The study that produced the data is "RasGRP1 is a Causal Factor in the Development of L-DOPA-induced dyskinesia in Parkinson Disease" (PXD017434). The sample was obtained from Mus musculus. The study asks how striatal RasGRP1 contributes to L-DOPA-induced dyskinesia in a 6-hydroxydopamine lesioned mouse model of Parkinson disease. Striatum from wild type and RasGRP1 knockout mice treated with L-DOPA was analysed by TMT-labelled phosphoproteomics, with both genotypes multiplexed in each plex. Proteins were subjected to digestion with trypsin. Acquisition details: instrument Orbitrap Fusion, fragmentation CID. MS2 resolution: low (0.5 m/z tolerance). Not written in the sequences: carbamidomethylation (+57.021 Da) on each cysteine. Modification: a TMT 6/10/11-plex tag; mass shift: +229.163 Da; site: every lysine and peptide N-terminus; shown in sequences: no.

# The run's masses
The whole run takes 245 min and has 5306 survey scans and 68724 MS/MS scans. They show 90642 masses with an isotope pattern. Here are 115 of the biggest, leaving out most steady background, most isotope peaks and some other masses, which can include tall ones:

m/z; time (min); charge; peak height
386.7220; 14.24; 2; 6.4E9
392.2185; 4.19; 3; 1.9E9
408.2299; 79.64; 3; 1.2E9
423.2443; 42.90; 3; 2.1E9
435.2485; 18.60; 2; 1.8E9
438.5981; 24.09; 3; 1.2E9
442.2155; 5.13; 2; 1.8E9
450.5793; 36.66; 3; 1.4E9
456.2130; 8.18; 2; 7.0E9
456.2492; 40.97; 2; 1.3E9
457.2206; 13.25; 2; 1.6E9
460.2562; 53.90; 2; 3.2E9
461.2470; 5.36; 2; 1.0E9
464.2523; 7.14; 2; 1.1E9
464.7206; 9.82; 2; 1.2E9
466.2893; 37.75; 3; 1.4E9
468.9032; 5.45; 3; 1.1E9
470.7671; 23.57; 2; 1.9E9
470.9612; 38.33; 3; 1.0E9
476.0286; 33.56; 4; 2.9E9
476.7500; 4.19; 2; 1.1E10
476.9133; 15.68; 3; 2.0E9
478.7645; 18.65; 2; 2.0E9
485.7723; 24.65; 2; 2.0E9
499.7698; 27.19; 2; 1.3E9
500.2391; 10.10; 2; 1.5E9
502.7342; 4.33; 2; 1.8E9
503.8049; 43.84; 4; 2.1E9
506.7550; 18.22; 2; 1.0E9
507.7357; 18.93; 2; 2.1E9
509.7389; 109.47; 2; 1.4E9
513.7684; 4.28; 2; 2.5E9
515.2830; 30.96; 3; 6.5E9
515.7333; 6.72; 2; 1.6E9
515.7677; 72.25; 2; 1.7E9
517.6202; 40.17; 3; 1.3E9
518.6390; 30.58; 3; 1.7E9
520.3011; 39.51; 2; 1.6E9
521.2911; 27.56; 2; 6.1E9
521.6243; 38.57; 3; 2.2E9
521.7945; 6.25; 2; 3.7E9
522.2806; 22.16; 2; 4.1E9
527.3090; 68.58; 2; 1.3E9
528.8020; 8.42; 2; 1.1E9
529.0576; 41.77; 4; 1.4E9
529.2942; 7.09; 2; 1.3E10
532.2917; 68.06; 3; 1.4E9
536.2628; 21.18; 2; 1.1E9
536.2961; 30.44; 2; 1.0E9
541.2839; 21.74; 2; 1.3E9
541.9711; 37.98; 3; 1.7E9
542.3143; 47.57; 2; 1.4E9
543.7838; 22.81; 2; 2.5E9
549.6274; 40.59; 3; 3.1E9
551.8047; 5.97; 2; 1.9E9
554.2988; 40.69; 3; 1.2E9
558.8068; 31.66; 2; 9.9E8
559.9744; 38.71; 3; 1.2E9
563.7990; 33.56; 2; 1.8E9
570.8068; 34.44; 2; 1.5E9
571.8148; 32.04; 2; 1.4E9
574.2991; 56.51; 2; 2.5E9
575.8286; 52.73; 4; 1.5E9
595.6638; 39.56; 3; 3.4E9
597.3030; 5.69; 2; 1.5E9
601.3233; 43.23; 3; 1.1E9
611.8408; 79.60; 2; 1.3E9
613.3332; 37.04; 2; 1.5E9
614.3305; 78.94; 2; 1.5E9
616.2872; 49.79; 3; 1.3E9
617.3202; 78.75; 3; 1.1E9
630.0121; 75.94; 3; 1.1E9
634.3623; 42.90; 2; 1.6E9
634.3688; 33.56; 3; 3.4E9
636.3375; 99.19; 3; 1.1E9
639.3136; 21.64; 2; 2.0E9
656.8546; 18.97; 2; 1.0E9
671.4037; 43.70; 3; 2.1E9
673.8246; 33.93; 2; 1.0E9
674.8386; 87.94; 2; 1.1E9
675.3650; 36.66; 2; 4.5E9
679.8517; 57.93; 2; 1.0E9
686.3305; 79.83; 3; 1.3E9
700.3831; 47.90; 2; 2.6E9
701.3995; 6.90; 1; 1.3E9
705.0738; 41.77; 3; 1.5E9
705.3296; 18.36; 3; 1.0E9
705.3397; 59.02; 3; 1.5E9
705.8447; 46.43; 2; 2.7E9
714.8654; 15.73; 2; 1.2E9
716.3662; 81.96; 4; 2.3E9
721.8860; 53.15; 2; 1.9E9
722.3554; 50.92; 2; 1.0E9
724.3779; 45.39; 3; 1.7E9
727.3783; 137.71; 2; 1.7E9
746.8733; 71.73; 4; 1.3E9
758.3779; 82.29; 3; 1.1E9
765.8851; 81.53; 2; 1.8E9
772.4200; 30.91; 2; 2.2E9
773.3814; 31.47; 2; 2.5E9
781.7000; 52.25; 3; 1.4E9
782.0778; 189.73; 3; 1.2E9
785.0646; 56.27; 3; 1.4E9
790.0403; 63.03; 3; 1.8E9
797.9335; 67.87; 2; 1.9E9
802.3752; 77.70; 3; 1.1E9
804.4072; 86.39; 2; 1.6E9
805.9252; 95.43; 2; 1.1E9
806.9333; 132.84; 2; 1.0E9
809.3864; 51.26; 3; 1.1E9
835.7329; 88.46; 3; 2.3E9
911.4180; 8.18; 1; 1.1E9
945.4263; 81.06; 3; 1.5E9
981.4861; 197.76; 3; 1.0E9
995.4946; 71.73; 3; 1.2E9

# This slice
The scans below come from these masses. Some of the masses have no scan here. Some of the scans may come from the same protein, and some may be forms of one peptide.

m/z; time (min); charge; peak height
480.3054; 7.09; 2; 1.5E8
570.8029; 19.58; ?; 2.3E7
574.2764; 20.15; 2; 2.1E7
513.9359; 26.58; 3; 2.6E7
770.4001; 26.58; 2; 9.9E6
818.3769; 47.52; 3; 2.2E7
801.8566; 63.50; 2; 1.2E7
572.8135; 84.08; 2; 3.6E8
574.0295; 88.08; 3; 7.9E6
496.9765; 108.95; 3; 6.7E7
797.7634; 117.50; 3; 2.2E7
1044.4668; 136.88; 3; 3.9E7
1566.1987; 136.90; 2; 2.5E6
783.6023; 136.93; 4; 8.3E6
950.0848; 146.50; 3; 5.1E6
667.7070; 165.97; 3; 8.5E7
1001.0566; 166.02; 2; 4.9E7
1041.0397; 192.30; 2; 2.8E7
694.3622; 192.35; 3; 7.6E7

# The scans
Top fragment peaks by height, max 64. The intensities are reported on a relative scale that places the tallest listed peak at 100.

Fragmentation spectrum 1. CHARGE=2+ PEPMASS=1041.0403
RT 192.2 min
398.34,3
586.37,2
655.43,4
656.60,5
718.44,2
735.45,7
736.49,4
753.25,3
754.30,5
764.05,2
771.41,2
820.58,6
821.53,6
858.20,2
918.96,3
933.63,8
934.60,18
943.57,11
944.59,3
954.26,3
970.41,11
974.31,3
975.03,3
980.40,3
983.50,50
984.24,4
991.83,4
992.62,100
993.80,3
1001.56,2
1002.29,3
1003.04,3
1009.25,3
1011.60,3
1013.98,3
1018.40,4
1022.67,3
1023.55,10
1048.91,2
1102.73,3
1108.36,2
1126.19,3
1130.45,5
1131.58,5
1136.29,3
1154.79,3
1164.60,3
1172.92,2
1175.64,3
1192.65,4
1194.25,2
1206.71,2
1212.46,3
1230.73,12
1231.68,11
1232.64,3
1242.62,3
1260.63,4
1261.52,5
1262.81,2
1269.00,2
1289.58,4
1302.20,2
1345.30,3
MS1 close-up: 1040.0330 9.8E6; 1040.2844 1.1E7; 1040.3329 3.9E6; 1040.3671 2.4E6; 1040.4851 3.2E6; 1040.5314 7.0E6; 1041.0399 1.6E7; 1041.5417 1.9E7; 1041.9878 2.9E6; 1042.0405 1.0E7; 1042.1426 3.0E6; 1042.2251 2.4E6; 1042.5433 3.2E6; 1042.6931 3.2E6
Peptide matches:
* S(ph)VSTS(ph)PSILPAYLK 0.50
* SVS(ph)TS(ph)PSILPAYLK 0.15
* SVST(ph)S(ph)PSILPAYLK 0.10
Fragment ions (top candidate): {"b(2)-H3PO4": 398.34, "b(4)-H3PO4": 586.37, "b(5)-H3PO4": 753.25, "y(5)": 820.58, "y(6)": 933.63, "b(8)-H2O": 1130.45, "y(9)": 1230.73, "y(9) M+1": 1231.68, "b(10)-H3PO4": 1260.63, "b(9)": 1261.52}

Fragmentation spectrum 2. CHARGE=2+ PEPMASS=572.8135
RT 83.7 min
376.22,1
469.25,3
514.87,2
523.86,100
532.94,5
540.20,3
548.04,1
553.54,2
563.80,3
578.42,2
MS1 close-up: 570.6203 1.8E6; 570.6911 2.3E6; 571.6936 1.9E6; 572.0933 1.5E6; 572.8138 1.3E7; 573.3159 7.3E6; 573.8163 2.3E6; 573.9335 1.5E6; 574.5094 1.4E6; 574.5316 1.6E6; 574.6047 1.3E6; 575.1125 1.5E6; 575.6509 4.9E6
Peptide matches: unassigned

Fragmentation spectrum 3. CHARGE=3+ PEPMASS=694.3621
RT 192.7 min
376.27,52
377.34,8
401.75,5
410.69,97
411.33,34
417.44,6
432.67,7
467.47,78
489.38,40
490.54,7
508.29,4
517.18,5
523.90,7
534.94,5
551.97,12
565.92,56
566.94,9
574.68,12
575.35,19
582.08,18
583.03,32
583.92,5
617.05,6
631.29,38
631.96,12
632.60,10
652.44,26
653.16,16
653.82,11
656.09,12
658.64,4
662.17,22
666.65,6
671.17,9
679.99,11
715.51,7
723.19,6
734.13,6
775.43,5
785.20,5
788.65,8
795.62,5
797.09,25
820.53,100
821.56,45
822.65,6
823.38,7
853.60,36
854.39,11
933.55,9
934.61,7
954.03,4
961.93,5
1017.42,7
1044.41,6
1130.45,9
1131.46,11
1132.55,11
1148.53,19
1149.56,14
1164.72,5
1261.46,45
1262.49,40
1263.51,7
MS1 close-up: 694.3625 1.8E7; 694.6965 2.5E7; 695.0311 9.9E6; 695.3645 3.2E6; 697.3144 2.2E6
Peptide matches:
* SVS(ph)TS(ph)PSILPAYLK 0.45
* S(ph)VSTS(ph)PSILPAYLK 0.20
* SVST(ph)S(ph)PSILPAYLK 0.15
* SVS(ph)T(ph)SPSILPAYLK 0.05
Fragment ions (top candidate): {"y(1)": 376.27, "y(1) M+1": 377.34, "y(5)²⁺": 410.69, "y(6)²⁺": 467.47, "y(2)": 489.38, "y(2) M+1": 490.54, "y(7)²⁺": 523.90, "b(8)-H2O²⁺": 565.92, "b(8)²⁺": 574.68, "b(9)²⁺": 631.29, "y(3)": 652.44, "precursor-H3PO4³⁺": 662.17, "b(10)²⁺": 679.99, "b(11)²⁺": 715.51, "b(12)²⁺": 797.09, "y(5)": 820.53, "y(5) M+1": 821.56, "a(5)": 823.38, "b(13)²⁺": 853.60, "y(6)": 933.55, "y(6) M+1": 934.61, "b(7)-H2O": 1017.42, "b(8)-H2O": 1130.45, "b(8)": 1148.53, "b(8) M+1": 1149.56, "b(9)": 1261.46, "b(9) M+1": 1262.49}

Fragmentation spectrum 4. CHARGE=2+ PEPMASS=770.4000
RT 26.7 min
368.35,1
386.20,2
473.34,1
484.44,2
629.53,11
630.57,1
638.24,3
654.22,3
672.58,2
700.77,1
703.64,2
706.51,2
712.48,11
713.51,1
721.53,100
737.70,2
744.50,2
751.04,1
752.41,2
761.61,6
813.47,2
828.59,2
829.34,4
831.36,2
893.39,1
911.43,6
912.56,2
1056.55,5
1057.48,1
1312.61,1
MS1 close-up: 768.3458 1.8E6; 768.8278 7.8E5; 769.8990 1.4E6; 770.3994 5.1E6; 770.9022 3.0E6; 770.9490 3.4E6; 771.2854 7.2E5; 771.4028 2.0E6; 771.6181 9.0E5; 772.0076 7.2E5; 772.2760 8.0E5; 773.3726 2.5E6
Peptide matches:
* SS(ph)PQSDKPR 0.90
* S(ph)SPQSDKPR 0.10
Fragment ions (top candidate): {"b(2)-H3PO4": 386.20, "y(3)": 629.53, "y(3) M+1": 630.57, "precursor-H3PO4²⁺": 721.53, "y(4)": 744.50, "precursor-H2O²⁺": 761.61, "b(6)": 911.43, "b(6) M+1": 912.56, "y(7)": 1056.55, "y(7) M+1": 1057.48}

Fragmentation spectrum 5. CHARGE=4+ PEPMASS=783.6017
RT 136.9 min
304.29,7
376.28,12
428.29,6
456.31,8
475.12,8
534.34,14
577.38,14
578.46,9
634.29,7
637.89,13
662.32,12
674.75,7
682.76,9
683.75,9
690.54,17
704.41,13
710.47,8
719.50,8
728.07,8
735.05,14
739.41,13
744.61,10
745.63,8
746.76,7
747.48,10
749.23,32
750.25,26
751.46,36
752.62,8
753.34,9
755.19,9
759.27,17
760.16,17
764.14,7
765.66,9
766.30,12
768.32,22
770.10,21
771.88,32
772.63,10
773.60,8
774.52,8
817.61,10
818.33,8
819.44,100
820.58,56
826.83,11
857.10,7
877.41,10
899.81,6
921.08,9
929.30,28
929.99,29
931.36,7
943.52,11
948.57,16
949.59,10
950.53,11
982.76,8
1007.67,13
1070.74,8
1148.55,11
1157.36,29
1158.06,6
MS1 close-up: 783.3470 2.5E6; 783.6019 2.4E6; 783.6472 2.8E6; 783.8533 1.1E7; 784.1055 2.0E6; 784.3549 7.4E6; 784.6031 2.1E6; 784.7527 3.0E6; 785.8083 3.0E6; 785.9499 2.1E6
Peptide matches:
* ALYLEPSDGVS(ph)PTQETGEAQSQDDER 0.85
* ALYLEPSDGVSPT(ph)QETGEAQSQDDER 0.10
Fragment ions (top candidate): {"y(2)": 304.29, "y(4)": 534.34, "b(3)": 577.38, "y(5)": 662.32, "b(4)": 690.54, "y(6)": 749.23, "precursor-H3PO4⁴⁺": 759.27, "b(13)-H3PO4²⁺": 771.88, "b(5)": 819.44, "y(7)": 877.41, "y(16)²⁺": 929.30, "y(8)-NH3": 931.36, "y(8)": 948.57, "y(8) M+1": 949.59, "b(16)-H3PO4²⁺": 950.53, "y(18)²⁺": 1007.67, "y(21)²⁺": 1157.36}

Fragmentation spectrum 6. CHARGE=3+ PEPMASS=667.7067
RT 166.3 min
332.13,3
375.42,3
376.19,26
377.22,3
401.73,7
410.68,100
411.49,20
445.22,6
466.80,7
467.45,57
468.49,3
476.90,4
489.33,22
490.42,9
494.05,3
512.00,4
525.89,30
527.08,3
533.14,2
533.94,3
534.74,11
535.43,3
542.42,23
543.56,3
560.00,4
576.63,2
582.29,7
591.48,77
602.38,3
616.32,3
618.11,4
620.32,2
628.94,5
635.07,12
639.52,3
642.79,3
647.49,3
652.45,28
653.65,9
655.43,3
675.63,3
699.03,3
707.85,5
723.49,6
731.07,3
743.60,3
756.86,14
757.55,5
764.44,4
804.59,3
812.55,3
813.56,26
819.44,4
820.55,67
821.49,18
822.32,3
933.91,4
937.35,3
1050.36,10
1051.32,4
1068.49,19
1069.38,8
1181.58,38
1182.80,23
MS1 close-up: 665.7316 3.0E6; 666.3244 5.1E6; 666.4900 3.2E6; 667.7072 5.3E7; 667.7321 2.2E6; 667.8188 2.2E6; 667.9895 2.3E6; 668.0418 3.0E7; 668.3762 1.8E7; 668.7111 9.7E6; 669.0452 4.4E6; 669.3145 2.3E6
Peptide matches:
* SVSTS(ph)PSILPAYLK 0.75
* SVST(ph)SPSILPAYLK 0.10
* SVS(ph)TSPSILPAYLK 0.10
Fragment ions (top candidate): {"y(1)": 376.19, "y(1) M+1": 377.22, "y(5)²⁺": 410.68, "y(6)²⁺": 467.45, "y(2)": 489.33, "y(2) M+1": 490.42, "b(8)-H2O²⁺": 525.89, "b(8)²⁺": 534.74, "b(9)-H3PO4²⁺": 542.42, "b(9)²⁺": 591.48, "precursor-H3PO4³⁺": 635.07, "y(3)": 652.45, "y(3) M+1": 653.65, "b(12)-H3PO4²⁺": 707.85, "y(4)": 723.49, "b(12)²⁺": 756.86, "b(13)-H3PO4²⁺": 764.44, "b(13)²⁺": 813.56, "y(5)": 820.55, "y(5) M+1": 821.49, "b(7)-H2O": 937.35, "b(8)": 1068.49, "b(8) M+1": 1069.38, "b(9)": 1181.58}

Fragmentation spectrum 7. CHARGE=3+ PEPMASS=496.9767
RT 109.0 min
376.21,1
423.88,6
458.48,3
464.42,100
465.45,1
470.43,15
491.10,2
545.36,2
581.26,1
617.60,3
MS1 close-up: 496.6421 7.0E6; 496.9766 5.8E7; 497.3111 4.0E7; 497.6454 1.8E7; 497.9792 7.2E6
Peptide matches: not identified

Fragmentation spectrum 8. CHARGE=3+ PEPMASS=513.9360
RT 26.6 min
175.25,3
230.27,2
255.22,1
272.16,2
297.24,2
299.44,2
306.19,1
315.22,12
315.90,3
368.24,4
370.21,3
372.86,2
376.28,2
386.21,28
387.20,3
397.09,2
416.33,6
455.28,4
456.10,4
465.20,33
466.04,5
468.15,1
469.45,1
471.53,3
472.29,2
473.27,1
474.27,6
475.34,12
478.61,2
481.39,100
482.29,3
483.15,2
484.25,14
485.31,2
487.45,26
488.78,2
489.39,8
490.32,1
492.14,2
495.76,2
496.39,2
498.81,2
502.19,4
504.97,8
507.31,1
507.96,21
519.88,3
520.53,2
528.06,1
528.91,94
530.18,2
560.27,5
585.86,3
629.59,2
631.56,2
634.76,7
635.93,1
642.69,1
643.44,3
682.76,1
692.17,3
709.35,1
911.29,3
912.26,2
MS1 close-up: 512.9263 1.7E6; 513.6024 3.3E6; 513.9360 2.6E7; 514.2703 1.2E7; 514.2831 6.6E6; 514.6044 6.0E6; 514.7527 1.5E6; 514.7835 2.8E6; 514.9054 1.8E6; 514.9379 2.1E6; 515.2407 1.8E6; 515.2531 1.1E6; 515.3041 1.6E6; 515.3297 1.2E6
Peptide matches:
* SS(ph)PQSDKPR 0.65
* S(ph)SPQSDKPR 0.35
Fragment ions (top candidate): {"y(1)": 175.25, "y(2)": 272.16, "y(3)²⁺": 315.22, "y(4)²⁺": 372.86, "b(2)-H3PO4": 386.21, "b(2)-H3PO4 M+1": 387.20, "y(5)²⁺": 416.33, "precursor-H3PO4³⁺": 481.39, "b(2)": 484.25, "b(2) M+1": 485.31, "precursor-H2O³⁺": 507.96, "y(7)²⁺": 528.91, "b(7)-H3PO4²⁺": 585.86, "b(6)": 911.29, "b(6) M+1": 912.26}

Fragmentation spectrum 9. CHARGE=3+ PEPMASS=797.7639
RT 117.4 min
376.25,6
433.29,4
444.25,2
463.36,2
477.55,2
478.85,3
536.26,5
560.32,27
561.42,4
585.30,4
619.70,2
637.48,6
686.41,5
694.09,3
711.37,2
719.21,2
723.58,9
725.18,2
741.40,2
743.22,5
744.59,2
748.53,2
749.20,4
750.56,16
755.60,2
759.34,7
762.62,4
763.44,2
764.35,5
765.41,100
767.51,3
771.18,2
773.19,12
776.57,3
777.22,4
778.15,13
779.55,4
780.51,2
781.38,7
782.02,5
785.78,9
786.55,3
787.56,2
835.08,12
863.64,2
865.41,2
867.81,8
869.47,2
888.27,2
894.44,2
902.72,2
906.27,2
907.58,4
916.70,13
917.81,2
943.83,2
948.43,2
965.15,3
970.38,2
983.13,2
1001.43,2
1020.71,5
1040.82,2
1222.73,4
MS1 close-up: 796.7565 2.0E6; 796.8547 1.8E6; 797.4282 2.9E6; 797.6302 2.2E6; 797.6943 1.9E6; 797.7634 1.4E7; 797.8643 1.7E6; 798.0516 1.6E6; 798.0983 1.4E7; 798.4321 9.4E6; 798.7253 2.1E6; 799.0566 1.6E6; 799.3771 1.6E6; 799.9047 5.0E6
Peptide matches:
* NVSKS(ph)DSDLIAYPSK 0.80
* NVS(ph)KSDSDLIAYPSK 0.20
Fragment ions (top candidate): {"y(1)": 376.25, "b(5)-H3PO4²⁺": 478.85, "b(6)-H3PO4²⁺": 536.26, "y(3)": 560.32, "y(3) M+1": 561.42, "b(6)²⁺": 585.30, "b(8)-H3PO4²⁺": 637.48, "b(8)²⁺": 686.41, "b(9)-H3PO4²⁺": 694.09, "y(4)": 723.58, "b(10)-H3PO4²⁺": 750.56, "precursor-H3PO4³⁺": 765.41, "y(5)-H2O": 776.57, "b(11)-H3PO4²⁺": 785.78, "b(11)²⁺": 835.08, "b(12)-H3PO4²⁺": 867.81, "y(6)": 907.58, "b(12)²⁺": 916.70, "b(13)²⁺": 965.15, "y(7)": 1020.71, "y(9)": 1222.73}

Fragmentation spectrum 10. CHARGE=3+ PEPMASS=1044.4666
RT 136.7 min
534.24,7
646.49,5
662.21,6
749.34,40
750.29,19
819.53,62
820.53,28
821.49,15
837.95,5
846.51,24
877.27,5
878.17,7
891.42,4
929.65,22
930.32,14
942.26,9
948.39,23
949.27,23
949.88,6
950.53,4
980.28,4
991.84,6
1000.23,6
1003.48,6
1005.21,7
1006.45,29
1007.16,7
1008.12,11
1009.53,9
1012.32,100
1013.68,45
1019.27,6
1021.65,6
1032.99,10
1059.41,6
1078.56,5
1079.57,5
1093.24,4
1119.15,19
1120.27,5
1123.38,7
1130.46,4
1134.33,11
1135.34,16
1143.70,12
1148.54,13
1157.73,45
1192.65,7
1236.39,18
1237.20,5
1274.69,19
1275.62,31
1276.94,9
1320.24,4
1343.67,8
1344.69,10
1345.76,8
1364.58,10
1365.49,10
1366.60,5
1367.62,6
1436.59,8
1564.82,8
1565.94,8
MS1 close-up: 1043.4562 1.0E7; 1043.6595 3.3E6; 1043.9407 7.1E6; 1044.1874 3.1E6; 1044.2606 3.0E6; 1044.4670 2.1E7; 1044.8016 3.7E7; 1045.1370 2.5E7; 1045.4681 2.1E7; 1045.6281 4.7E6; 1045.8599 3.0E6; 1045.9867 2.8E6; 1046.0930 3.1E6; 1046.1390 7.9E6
The same neutral mass as scan 5, at another charge and at about the same time. Recurring here: scan 5's b(5), y(4), y(5), y(6), y(7), y(8) and y(16)²⁺.
Peptide matches:
* ALYLEPSDGVS(ph)PTQETGEAQSQDDER 0.65
* ALYLEPSDGVSPT(ph)QETGEAQSQDDER 0.20
Fragment ions (top candidate): {"y(4)": 534.24, "y(5)": 662.21, "y(6)": 749.34, "y(6) M+1": 750.29, "b(5)": 819.53, "y(7)": 877.27, "y(16)²⁺": 929.65, "y(8)-H2O or y(17)-H3PO4²⁺": 930.32, "y(8)": 948.39, "b(16)-H3PO4²⁺": 950.53, "b(7)": 1003.48, "b(19)-H2O²⁺": 1119.15, "y(10)": 1134.33, "b(10)": 1274.69, "b(11)-H3PO4": 1343.67, "y(12)": 1364.58, "b(24)-H3PO4²⁺": 1365.49}

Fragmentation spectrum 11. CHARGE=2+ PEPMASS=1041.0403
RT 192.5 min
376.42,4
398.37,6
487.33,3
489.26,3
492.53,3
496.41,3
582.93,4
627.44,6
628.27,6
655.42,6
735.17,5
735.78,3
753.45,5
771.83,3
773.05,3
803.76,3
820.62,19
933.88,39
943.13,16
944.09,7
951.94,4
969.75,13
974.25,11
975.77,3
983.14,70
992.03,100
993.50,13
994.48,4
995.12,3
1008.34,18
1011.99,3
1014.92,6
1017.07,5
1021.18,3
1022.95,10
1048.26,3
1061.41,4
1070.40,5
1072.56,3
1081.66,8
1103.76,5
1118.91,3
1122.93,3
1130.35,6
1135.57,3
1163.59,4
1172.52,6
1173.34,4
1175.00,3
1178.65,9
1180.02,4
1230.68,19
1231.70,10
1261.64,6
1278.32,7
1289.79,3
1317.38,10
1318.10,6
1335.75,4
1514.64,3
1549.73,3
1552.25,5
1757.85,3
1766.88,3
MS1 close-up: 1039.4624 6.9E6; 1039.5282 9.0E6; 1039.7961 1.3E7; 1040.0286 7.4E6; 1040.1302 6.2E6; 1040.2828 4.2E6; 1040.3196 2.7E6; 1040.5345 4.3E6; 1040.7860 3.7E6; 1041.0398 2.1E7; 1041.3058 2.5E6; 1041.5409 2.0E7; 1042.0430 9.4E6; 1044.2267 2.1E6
Peptide matches:
* S(ph)VSTS(ph)PSILPAYLK 0.55
* S(ph)VST(ph)SPSILPAYLK 0.15
* SVS(ph)TS(ph)PSILPAYLK 0.10
* S(ph)VS(ph)TSPSILPAYLK 0.10
Fragment ions (top candidate): {"y(1)": 376.42, "b(2)-H3PO4": 398.37, "y(2)": 489.26, "b(2)": 496.41, "b(5)-H3PO4": 753.45, "y(5)": 820.62, "y(6)": 933.88, "precursor-H3PO4²⁺": 992.03, "b(9)-H3PO4": 1163.59, "y(9)": 1230.68, "y(9) M+1": 1231.70, "b(9)": 1261.64}

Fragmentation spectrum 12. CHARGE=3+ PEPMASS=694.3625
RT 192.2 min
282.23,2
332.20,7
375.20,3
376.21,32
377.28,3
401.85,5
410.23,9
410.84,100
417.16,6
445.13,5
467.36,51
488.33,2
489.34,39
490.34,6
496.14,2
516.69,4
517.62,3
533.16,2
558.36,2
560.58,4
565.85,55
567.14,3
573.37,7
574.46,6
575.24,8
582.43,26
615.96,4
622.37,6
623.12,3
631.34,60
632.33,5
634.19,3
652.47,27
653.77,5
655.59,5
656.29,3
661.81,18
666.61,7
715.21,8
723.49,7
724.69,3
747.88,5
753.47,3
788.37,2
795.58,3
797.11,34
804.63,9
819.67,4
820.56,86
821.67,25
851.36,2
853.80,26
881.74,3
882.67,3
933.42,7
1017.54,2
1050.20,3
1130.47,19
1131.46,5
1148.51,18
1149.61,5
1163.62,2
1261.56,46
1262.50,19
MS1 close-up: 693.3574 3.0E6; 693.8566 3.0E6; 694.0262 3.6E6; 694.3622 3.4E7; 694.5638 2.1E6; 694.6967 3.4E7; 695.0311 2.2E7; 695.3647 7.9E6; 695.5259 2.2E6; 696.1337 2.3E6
Peptide matches:
* SVS(ph)TS(ph)PSILPAYLK 0.35
* S(ph)VSTS(ph)PSILPAYLK 0.25
* S(ph)VS(ph)TSPSILPAYLK 0.15
* SVST(ph)S(ph)PSILPAYLK 0.10
Fragment ions (top candidate): {"y(1)": 376.21, "y(1) M+1": 377.28, "y(5)²⁺": 410.84, "y(6)²⁺": 467.36, "y(2)": 489.34, "y(2) M+1": 490.34, "b(8)-H2O²⁺": 565.85, "b(8)²⁺": 575.24, "b(9)-H3PO4²⁺": 582.43, "y(9)²⁺": 615.96, "b(9)²⁺": 631.34, "y(3)": 652.47, "a(4)": 656.29, "precursor-H3PO4³⁺": 661.81, "b(11)²⁺": 715.21, "y(4)": 723.49, "b(12)-H3PO4²⁺": 747.88, "b(5)-H3PO4": 753.47, "b(12)²⁺": 797.11, "b(13)-H3PO4²⁺": 804.63, "y(5)": 820.56, "y(5) M+1": 821.67, "b(5)": 851.36, "b(13)²⁺": 853.80, "b(8)-H2O": 1130.47, "b(8)-H2O M+1": 1131.46, "b(8)": 1148.51, "b(8) M+1": 1149.61, "b(9)-H3PO4": 1163.62, "b(9)": 1261.56, "b(9) M+1": 1262.50}

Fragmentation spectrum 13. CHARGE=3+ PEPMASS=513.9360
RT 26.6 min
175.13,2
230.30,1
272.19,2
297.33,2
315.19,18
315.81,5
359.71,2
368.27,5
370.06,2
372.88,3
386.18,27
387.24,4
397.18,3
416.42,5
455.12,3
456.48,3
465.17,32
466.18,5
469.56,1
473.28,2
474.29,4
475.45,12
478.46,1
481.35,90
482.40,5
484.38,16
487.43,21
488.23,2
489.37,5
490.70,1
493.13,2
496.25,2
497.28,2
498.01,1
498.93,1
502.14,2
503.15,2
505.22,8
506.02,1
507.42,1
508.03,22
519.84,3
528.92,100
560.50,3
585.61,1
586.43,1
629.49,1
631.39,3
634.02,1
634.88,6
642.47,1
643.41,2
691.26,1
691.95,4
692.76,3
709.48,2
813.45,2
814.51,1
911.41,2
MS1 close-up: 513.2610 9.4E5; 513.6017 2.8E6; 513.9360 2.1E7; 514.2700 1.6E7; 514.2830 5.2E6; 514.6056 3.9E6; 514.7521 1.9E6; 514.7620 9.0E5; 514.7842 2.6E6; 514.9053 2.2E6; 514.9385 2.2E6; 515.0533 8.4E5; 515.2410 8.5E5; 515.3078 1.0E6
Peptide matches:
* SS(ph)PQSDKPR 0.75
* S(ph)SPQSDKPR 0.20
Fragment ions (top candidate): {"y(2)": 272.19, "y(4)²⁺": 372.88, "b(2)-H3PO4": 386.18, "b(2)-H3PO4 M+1": 387.24, "y(5)²⁺": 416.42, "precursor-H3PO4³⁺": 481.35, "b(2)": 484.38, "precursor-H2O³⁺": 508.03, "y(7)²⁺": 528.92, "b(4)": 709.48, "b(6)": 911.41}

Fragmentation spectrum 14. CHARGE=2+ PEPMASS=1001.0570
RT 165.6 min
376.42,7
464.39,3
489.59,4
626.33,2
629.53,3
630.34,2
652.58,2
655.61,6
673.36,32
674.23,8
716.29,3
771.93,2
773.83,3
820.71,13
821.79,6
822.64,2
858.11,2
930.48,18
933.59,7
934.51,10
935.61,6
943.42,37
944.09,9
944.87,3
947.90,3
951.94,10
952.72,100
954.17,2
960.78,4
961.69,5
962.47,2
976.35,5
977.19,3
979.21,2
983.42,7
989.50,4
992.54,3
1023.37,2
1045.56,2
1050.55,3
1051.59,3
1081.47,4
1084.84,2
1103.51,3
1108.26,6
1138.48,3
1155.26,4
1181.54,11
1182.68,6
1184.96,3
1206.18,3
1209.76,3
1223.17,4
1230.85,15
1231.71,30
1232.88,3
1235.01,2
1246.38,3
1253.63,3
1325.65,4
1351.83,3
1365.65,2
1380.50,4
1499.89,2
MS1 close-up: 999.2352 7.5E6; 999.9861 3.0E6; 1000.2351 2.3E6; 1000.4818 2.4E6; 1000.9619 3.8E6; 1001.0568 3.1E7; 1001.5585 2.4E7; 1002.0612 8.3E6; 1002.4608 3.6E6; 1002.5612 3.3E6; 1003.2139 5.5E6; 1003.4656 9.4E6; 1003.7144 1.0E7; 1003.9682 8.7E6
Peptide matches:
* SVSTS(ph)PSILPAYLK 0.55
* SVS(ph)TSPSILPAYLK 0.10
* S(ph)VSTSPSILPAYLK 0.10
* SVST(ph)SPSILPAYLK 0.05
Fragment ions (top candidate): {"y(1)": 376.42, "y(2)": 489.59, "y(3)": 652.58, "b(5)-H3PO4": 673.36, "b(5)-H3PO4 M+1": 674.23, "y(5)": 820.71, "y(5) M+1": 821.79, "y(6)": 933.59, "precursor-H3PO4²⁺": 951.94, "b(8)-H2O": 1050.55, "b(9)": 1181.54, "b(9) M+1": 1182.68, "y(9)": 1230.85}

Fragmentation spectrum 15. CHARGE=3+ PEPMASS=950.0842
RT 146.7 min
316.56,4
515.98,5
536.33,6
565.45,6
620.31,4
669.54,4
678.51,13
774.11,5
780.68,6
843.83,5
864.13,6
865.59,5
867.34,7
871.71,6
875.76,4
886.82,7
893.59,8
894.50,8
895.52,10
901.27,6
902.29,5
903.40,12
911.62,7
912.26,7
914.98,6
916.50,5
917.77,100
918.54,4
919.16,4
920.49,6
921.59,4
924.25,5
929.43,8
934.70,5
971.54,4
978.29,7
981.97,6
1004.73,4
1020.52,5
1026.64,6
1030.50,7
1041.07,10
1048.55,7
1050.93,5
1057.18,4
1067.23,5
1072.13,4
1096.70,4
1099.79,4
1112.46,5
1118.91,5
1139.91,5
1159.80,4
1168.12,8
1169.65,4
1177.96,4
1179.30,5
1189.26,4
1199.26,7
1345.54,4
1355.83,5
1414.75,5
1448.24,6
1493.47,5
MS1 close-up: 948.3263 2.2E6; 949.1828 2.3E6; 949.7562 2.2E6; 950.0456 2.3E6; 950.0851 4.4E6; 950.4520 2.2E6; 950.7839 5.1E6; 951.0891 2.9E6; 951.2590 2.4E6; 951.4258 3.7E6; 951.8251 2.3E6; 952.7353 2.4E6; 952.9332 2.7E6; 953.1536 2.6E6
Peptide matches:
* GYTS(ph)EDDTWEPEVHLEDCK 0.50
* GYT(ph)SEDDTWEPEVHLEDCK 0.20
* GYTSEDDT(ph)WEPEVHLEDCK 0.20
Fragment ions (top candidate): {"y(2)": 536.33, "b(4)-H3PO4": 620.31, "y(9)²⁺": 678.51, "y(5)": 893.59, "precursor-H3PO4³⁺": 917.77, "b(14)-H3PO4²⁺": 929.43, "y(6)": 1030.50, "y(9)": 1355.83}

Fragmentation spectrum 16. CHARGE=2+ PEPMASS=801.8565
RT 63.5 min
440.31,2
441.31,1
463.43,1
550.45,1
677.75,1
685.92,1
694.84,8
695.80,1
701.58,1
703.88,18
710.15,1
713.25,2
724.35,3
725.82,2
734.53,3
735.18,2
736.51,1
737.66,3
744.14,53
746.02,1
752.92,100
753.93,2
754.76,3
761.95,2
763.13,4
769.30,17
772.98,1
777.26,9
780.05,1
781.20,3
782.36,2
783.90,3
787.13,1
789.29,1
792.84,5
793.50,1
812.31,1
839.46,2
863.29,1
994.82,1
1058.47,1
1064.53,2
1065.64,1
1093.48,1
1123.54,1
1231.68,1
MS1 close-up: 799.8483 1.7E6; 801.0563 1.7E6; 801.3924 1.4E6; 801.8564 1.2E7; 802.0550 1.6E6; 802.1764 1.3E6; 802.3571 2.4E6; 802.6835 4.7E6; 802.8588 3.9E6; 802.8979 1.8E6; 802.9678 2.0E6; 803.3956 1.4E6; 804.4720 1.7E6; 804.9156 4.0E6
Peptide matches:
* S(ph)ISS(ph)DSSSSK 0.50
* S(ph)IS(ph)SDSSSSK 0.35
* SIS(ph)S(ph)DSSSSK 0.05
Fragment ions (top candidate): {"y(5)": 724.35, "precursor-H3PO4²⁺": 752.92, "b(5)-H3PO4": 781.20, "b(5)-H3PO4 M+1": 782.36, "precursor-H2O²⁺": 792.84}

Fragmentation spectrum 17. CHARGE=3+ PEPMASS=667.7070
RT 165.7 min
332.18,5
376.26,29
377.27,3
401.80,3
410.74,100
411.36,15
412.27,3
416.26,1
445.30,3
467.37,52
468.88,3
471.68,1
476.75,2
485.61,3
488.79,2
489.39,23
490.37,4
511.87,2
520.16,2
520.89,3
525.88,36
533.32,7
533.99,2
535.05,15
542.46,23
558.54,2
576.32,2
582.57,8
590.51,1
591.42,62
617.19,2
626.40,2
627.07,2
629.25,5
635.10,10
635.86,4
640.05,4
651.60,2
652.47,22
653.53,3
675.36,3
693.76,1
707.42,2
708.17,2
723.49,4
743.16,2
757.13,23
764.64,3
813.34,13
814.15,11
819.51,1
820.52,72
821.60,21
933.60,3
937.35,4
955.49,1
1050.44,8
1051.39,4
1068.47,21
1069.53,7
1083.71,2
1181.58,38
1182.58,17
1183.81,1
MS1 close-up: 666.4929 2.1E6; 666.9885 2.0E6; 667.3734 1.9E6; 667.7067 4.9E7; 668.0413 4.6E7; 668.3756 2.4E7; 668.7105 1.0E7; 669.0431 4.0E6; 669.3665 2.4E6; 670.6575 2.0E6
Peptide matches:
* SVSTS(ph)PSILPAYLK 0.75
* SVST(ph)SPSILPAYLK 0.15
* SVS(ph)TSPSILPAYLK 0.10
Fragment ions (top candidate): {"y(1)": 376.26, "y(1) M+1": 377.27, "y(5)²⁺": 410.74, "b(2)": 416.26, "y(6)²⁺": 467.37, "y(2)": 489.39, "y(2) M+1": 490.37, "b(8)-H2O²⁺": 525.88, "b(8)²⁺": 535.05, "b(9)-H3PO4²⁺": 542.46, "b(9)-H2O²⁺": 582.57, "b(9)²⁺": 591.42, "precursor-H3PO4³⁺": 635.10, "b(10)²⁺": 640.05, "y(3)": 652.47, "y(3) M+1": 653.53, "b(11)²⁺": 675.36, "y(4)": 723.49, "b(12)²⁺": 757.13, "b(13)-H3PO4²⁺": 764.64, "b(13)²⁺": 813.34, "y(5)": 820.52, "y(5) M+1": 821.60, "y(6)": 933.60, "b(7)": 955.49, "b(8)": 1068.47, "b(8) M+1": 1069.53, "b(9)-H3PO4": 1083.71, "b(9)": 1181.58, "b(9) M+1": 1182.58}

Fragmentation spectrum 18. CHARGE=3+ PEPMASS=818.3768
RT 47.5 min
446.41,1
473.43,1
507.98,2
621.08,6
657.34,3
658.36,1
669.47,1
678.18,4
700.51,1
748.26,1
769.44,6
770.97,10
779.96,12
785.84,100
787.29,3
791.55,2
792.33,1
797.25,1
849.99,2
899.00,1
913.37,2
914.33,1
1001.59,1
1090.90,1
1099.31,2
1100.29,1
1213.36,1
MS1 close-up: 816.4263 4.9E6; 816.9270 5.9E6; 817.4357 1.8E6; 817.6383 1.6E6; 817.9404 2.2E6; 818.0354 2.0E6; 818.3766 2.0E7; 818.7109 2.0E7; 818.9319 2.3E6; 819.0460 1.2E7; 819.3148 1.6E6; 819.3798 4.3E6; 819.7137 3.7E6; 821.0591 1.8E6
Peptide matches:
* SEANS(ph)N(deam)GENPEKPGCPAR 0.60
Fragment ions: {"y(9)²⁺": 621.08, "y(6)": 657.34, "y(6) M+1": 658.36, "y(10)²⁺": 678.18, "y(12)²⁺": 770.97, "precursor-H3PO4³⁺": 785.84, "b(8)": 1099.31, "b(8) M+1": 1100.29}

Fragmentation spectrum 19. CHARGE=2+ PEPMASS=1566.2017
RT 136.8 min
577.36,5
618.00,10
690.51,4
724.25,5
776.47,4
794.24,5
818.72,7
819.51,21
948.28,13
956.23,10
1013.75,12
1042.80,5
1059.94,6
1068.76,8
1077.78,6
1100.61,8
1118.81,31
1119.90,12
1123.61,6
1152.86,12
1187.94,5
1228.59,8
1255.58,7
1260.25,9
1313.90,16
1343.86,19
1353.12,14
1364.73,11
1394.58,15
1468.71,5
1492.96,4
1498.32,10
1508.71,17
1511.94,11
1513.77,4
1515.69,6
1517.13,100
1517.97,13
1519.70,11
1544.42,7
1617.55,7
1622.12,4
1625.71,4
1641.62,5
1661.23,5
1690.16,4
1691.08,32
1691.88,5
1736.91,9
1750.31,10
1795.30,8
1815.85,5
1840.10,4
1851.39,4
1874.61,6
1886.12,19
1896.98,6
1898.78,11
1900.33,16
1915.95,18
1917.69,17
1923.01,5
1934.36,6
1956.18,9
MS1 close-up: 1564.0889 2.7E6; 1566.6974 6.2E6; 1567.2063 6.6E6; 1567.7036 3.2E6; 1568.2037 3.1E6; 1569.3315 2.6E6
The same neutral mass as scan 5, in a different charge state and at about the same time. Shared peaks include scan 5's b(3), b(4), b(5) and y(8).
Peptide matches:
* ALYLEPSDGVS(ph)PTQETGEAQSQDDER 0.85
Fragment ions: {"b(3)": 577.36, "b(4)": 690.51, "b(5)": 819.51, "y(8)": 948.28, "y(9)": 1077.78, "b(8)-H2O": 1100.61, "b(8)": 1118.81, "b(8) M+1": 1119.90, "b(11)-H3PO4": 1343.86, "y(12)": 1364.73, "y(13)": 1492.96, "precursor-H3PO4²⁺": 1517.13, "y(15)": 1691.08, "y(15) M+1": 1691.88, "b(15)": 1896.98, "y(18)-H3PO4": 1915.95}

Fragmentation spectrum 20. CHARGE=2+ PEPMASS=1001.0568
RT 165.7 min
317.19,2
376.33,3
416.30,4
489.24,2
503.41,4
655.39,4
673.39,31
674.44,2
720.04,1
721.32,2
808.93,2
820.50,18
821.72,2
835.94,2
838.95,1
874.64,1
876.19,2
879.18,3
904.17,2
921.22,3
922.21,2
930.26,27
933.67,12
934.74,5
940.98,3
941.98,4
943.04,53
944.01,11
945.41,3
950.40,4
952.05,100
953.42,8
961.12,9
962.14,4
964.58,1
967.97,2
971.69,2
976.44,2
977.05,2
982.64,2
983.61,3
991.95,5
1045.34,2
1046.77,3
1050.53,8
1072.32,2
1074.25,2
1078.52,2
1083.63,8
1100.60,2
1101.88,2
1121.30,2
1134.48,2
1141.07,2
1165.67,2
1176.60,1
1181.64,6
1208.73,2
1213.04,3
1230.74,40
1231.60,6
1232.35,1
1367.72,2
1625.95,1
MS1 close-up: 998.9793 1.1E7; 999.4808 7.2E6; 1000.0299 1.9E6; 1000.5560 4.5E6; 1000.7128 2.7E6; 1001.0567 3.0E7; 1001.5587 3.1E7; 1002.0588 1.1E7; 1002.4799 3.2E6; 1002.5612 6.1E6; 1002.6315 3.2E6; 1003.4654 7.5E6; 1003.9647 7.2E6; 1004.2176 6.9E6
Peptide matches:
* SVSTS(ph)PSILPAYLK 0.85
* SVST(ph)SPSILPAYLK 0.05
Fragment ions (top candidate): {"b(1)": 317.19, "y(1)": 376.33, "b(2)": 416.30, "b(3)": 503.41, "b(5)-H3PO4": 673.39, "b(5)-H3PO4 M+1": 674.44, "y(5)": 820.50, "y(6)": 933.67, "y(6) M+1": 934.74, "precursor-H3PO4²⁺": 952.05, "y(7)": 1046.77, "b(8)-H2O": 1050.53, "b(9)-H3PO4": 1083.63, "b(9)": 1181.64, "y(9)": 1230.74, "y(9) M+1": 1231.60}

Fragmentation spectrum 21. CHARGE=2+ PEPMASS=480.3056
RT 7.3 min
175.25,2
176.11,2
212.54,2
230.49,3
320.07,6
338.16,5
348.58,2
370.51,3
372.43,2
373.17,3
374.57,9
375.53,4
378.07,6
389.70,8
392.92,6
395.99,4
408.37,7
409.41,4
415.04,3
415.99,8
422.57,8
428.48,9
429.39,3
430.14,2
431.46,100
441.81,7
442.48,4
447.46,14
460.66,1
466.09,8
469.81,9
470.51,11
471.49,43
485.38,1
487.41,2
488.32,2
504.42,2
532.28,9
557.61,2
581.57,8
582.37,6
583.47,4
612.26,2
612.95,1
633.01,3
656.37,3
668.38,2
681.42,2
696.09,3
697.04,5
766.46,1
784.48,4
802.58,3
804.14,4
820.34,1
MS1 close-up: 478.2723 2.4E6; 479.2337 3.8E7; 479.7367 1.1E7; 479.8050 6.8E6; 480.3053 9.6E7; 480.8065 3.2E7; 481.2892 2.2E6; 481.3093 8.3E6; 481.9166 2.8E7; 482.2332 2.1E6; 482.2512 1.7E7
Peptide matches: no confident match

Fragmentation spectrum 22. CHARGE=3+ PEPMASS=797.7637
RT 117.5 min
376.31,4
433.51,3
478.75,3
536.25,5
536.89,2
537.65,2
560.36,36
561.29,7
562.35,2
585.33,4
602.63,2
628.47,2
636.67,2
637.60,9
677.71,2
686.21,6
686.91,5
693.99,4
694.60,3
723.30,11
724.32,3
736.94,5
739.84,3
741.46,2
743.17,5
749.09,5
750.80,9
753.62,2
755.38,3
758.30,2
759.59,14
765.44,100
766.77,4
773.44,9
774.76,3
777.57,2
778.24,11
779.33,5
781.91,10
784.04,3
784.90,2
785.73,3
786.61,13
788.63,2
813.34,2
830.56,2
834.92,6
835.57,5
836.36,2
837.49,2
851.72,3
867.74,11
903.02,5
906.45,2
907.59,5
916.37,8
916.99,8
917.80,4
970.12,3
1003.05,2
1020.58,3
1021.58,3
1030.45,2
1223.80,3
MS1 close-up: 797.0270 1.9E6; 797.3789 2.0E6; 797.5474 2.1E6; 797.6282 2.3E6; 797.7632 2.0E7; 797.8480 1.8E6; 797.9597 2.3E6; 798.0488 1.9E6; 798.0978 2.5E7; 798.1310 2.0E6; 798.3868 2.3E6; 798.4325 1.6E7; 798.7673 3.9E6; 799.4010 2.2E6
Peptide matches:
* NVSKS(ph)DSDLIAYPSK 0.60
* NVS(ph)KSDSDLIAYPSK 0.35
Fragment ions (top candidate): {"y(1)": 376.31, "b(5)-H3PO4²⁺": 478.75, "y(3)": 560.36, "y(3) M+1": 561.29, "b(8)-H3PO4²⁺": 637.60, "b(9)-H3PO4²⁺": 693.99, "y(4)": 723.30, "y(4) M+1": 724.32, "b(10)-H3PO4²⁺": 750.80, "precursor-H3PO4³⁺": 765.44, "b(11)²⁺": 834.92, "b(12)-H3PO4²⁺": 867.74, "y(6)": 907.59, "y(7)": 1020.58}

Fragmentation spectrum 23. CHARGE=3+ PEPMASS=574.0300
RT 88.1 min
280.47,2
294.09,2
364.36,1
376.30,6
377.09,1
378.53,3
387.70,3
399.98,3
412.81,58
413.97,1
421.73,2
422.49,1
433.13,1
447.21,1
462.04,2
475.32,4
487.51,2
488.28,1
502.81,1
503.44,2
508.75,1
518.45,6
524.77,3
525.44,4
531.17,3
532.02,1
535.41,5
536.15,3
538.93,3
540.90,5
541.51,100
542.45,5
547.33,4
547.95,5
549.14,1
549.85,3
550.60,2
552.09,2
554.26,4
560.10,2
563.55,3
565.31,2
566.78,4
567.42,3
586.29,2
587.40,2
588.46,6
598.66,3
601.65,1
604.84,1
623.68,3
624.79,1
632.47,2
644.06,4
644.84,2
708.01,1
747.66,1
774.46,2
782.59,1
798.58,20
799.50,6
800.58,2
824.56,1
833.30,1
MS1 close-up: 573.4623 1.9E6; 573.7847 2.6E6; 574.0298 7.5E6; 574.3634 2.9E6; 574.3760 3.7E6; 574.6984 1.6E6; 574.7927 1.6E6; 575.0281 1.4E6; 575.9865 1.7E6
Peptide matches:
* KPAS(ph)PLIVK 0.99
Fragment ions: {"y(1)": 376.30, "y(5)²⁺": 399.98, "b(4)-H3PO4²⁺": 412.81, "y(2)": 475.32, "precursor-H3PO4³⁺": 541.51, "b(1)": 587.40, "y(3)": 588.46, "y(5)": 798.58, "y(5) M+1": 799.50}

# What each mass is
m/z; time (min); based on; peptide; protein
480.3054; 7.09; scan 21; unknown; -
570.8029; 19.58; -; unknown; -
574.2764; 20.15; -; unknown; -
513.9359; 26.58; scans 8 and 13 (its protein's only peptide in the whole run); SS(ph)PQSDKPR (site uncertain); Dab1 (rests on one peptide)
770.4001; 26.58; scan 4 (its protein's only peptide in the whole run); SS(ph)PQSDKPR (site uncertain); Dab1 (rests on one peptide)
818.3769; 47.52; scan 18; SEANS(ph)N(deam)GENPEKPGCPAR (uncertain); Gprin3, if the peptide is right
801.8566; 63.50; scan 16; S(ph)ISS(ph)DSSSSK (site uncertain); Gprin3
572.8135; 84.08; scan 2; unknown; -
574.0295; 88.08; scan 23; KPAS(ph)PLIVK; Gprin3
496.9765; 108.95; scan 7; unknown; -
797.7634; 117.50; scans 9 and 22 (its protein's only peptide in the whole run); NVSKS(ph)DSDLIAYPSK (site uncertain); Anks1b (rests on one peptide)
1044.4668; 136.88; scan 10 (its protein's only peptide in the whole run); ALYLEPSDGVS(ph)PTQETGEAQSQDDER (site uncertain); Sbf1 (rests on one peptide)
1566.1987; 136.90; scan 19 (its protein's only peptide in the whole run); ALYLEPSDGVS(ph)PTQETGEAQSQDDER; Sbf1 (rests on one peptide)
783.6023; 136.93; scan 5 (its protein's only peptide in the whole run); ALYLEPSDGVS(ph)PTQETGEAQSQDDER (site uncertain); Sbf1 (rests on one peptide)
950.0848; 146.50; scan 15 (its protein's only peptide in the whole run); GYTS(ph)EDDTWEPEVHLEDCK (site uncertain); Mphosph8 (rests on one peptide)
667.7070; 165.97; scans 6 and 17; SVSTS(ph)PSILPAYLK (site uncertain); Gprin3
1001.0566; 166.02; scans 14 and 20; SVSTS(ph)PSILPAYLK (site uncertain); Gprin3
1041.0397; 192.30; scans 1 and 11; S(ph)VSTS(ph)PSILPAYLK (site uncertain); Gprin3
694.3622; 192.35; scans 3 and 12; SVS(ph)TS(ph)PSILPAYLK (site uncertain); Gprin3

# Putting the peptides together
- Scans 3, 6, 11, 12, 14, 16, 17, 20 and 23: 3 peptides of G protein-regulated inducer of neurite outgrowth 3 (Gprin3, Q8BWS5). These scans cover residues 323-336, 528-536 and 721-730 of its 763 residues. Scans 1 and 18 may belong here too.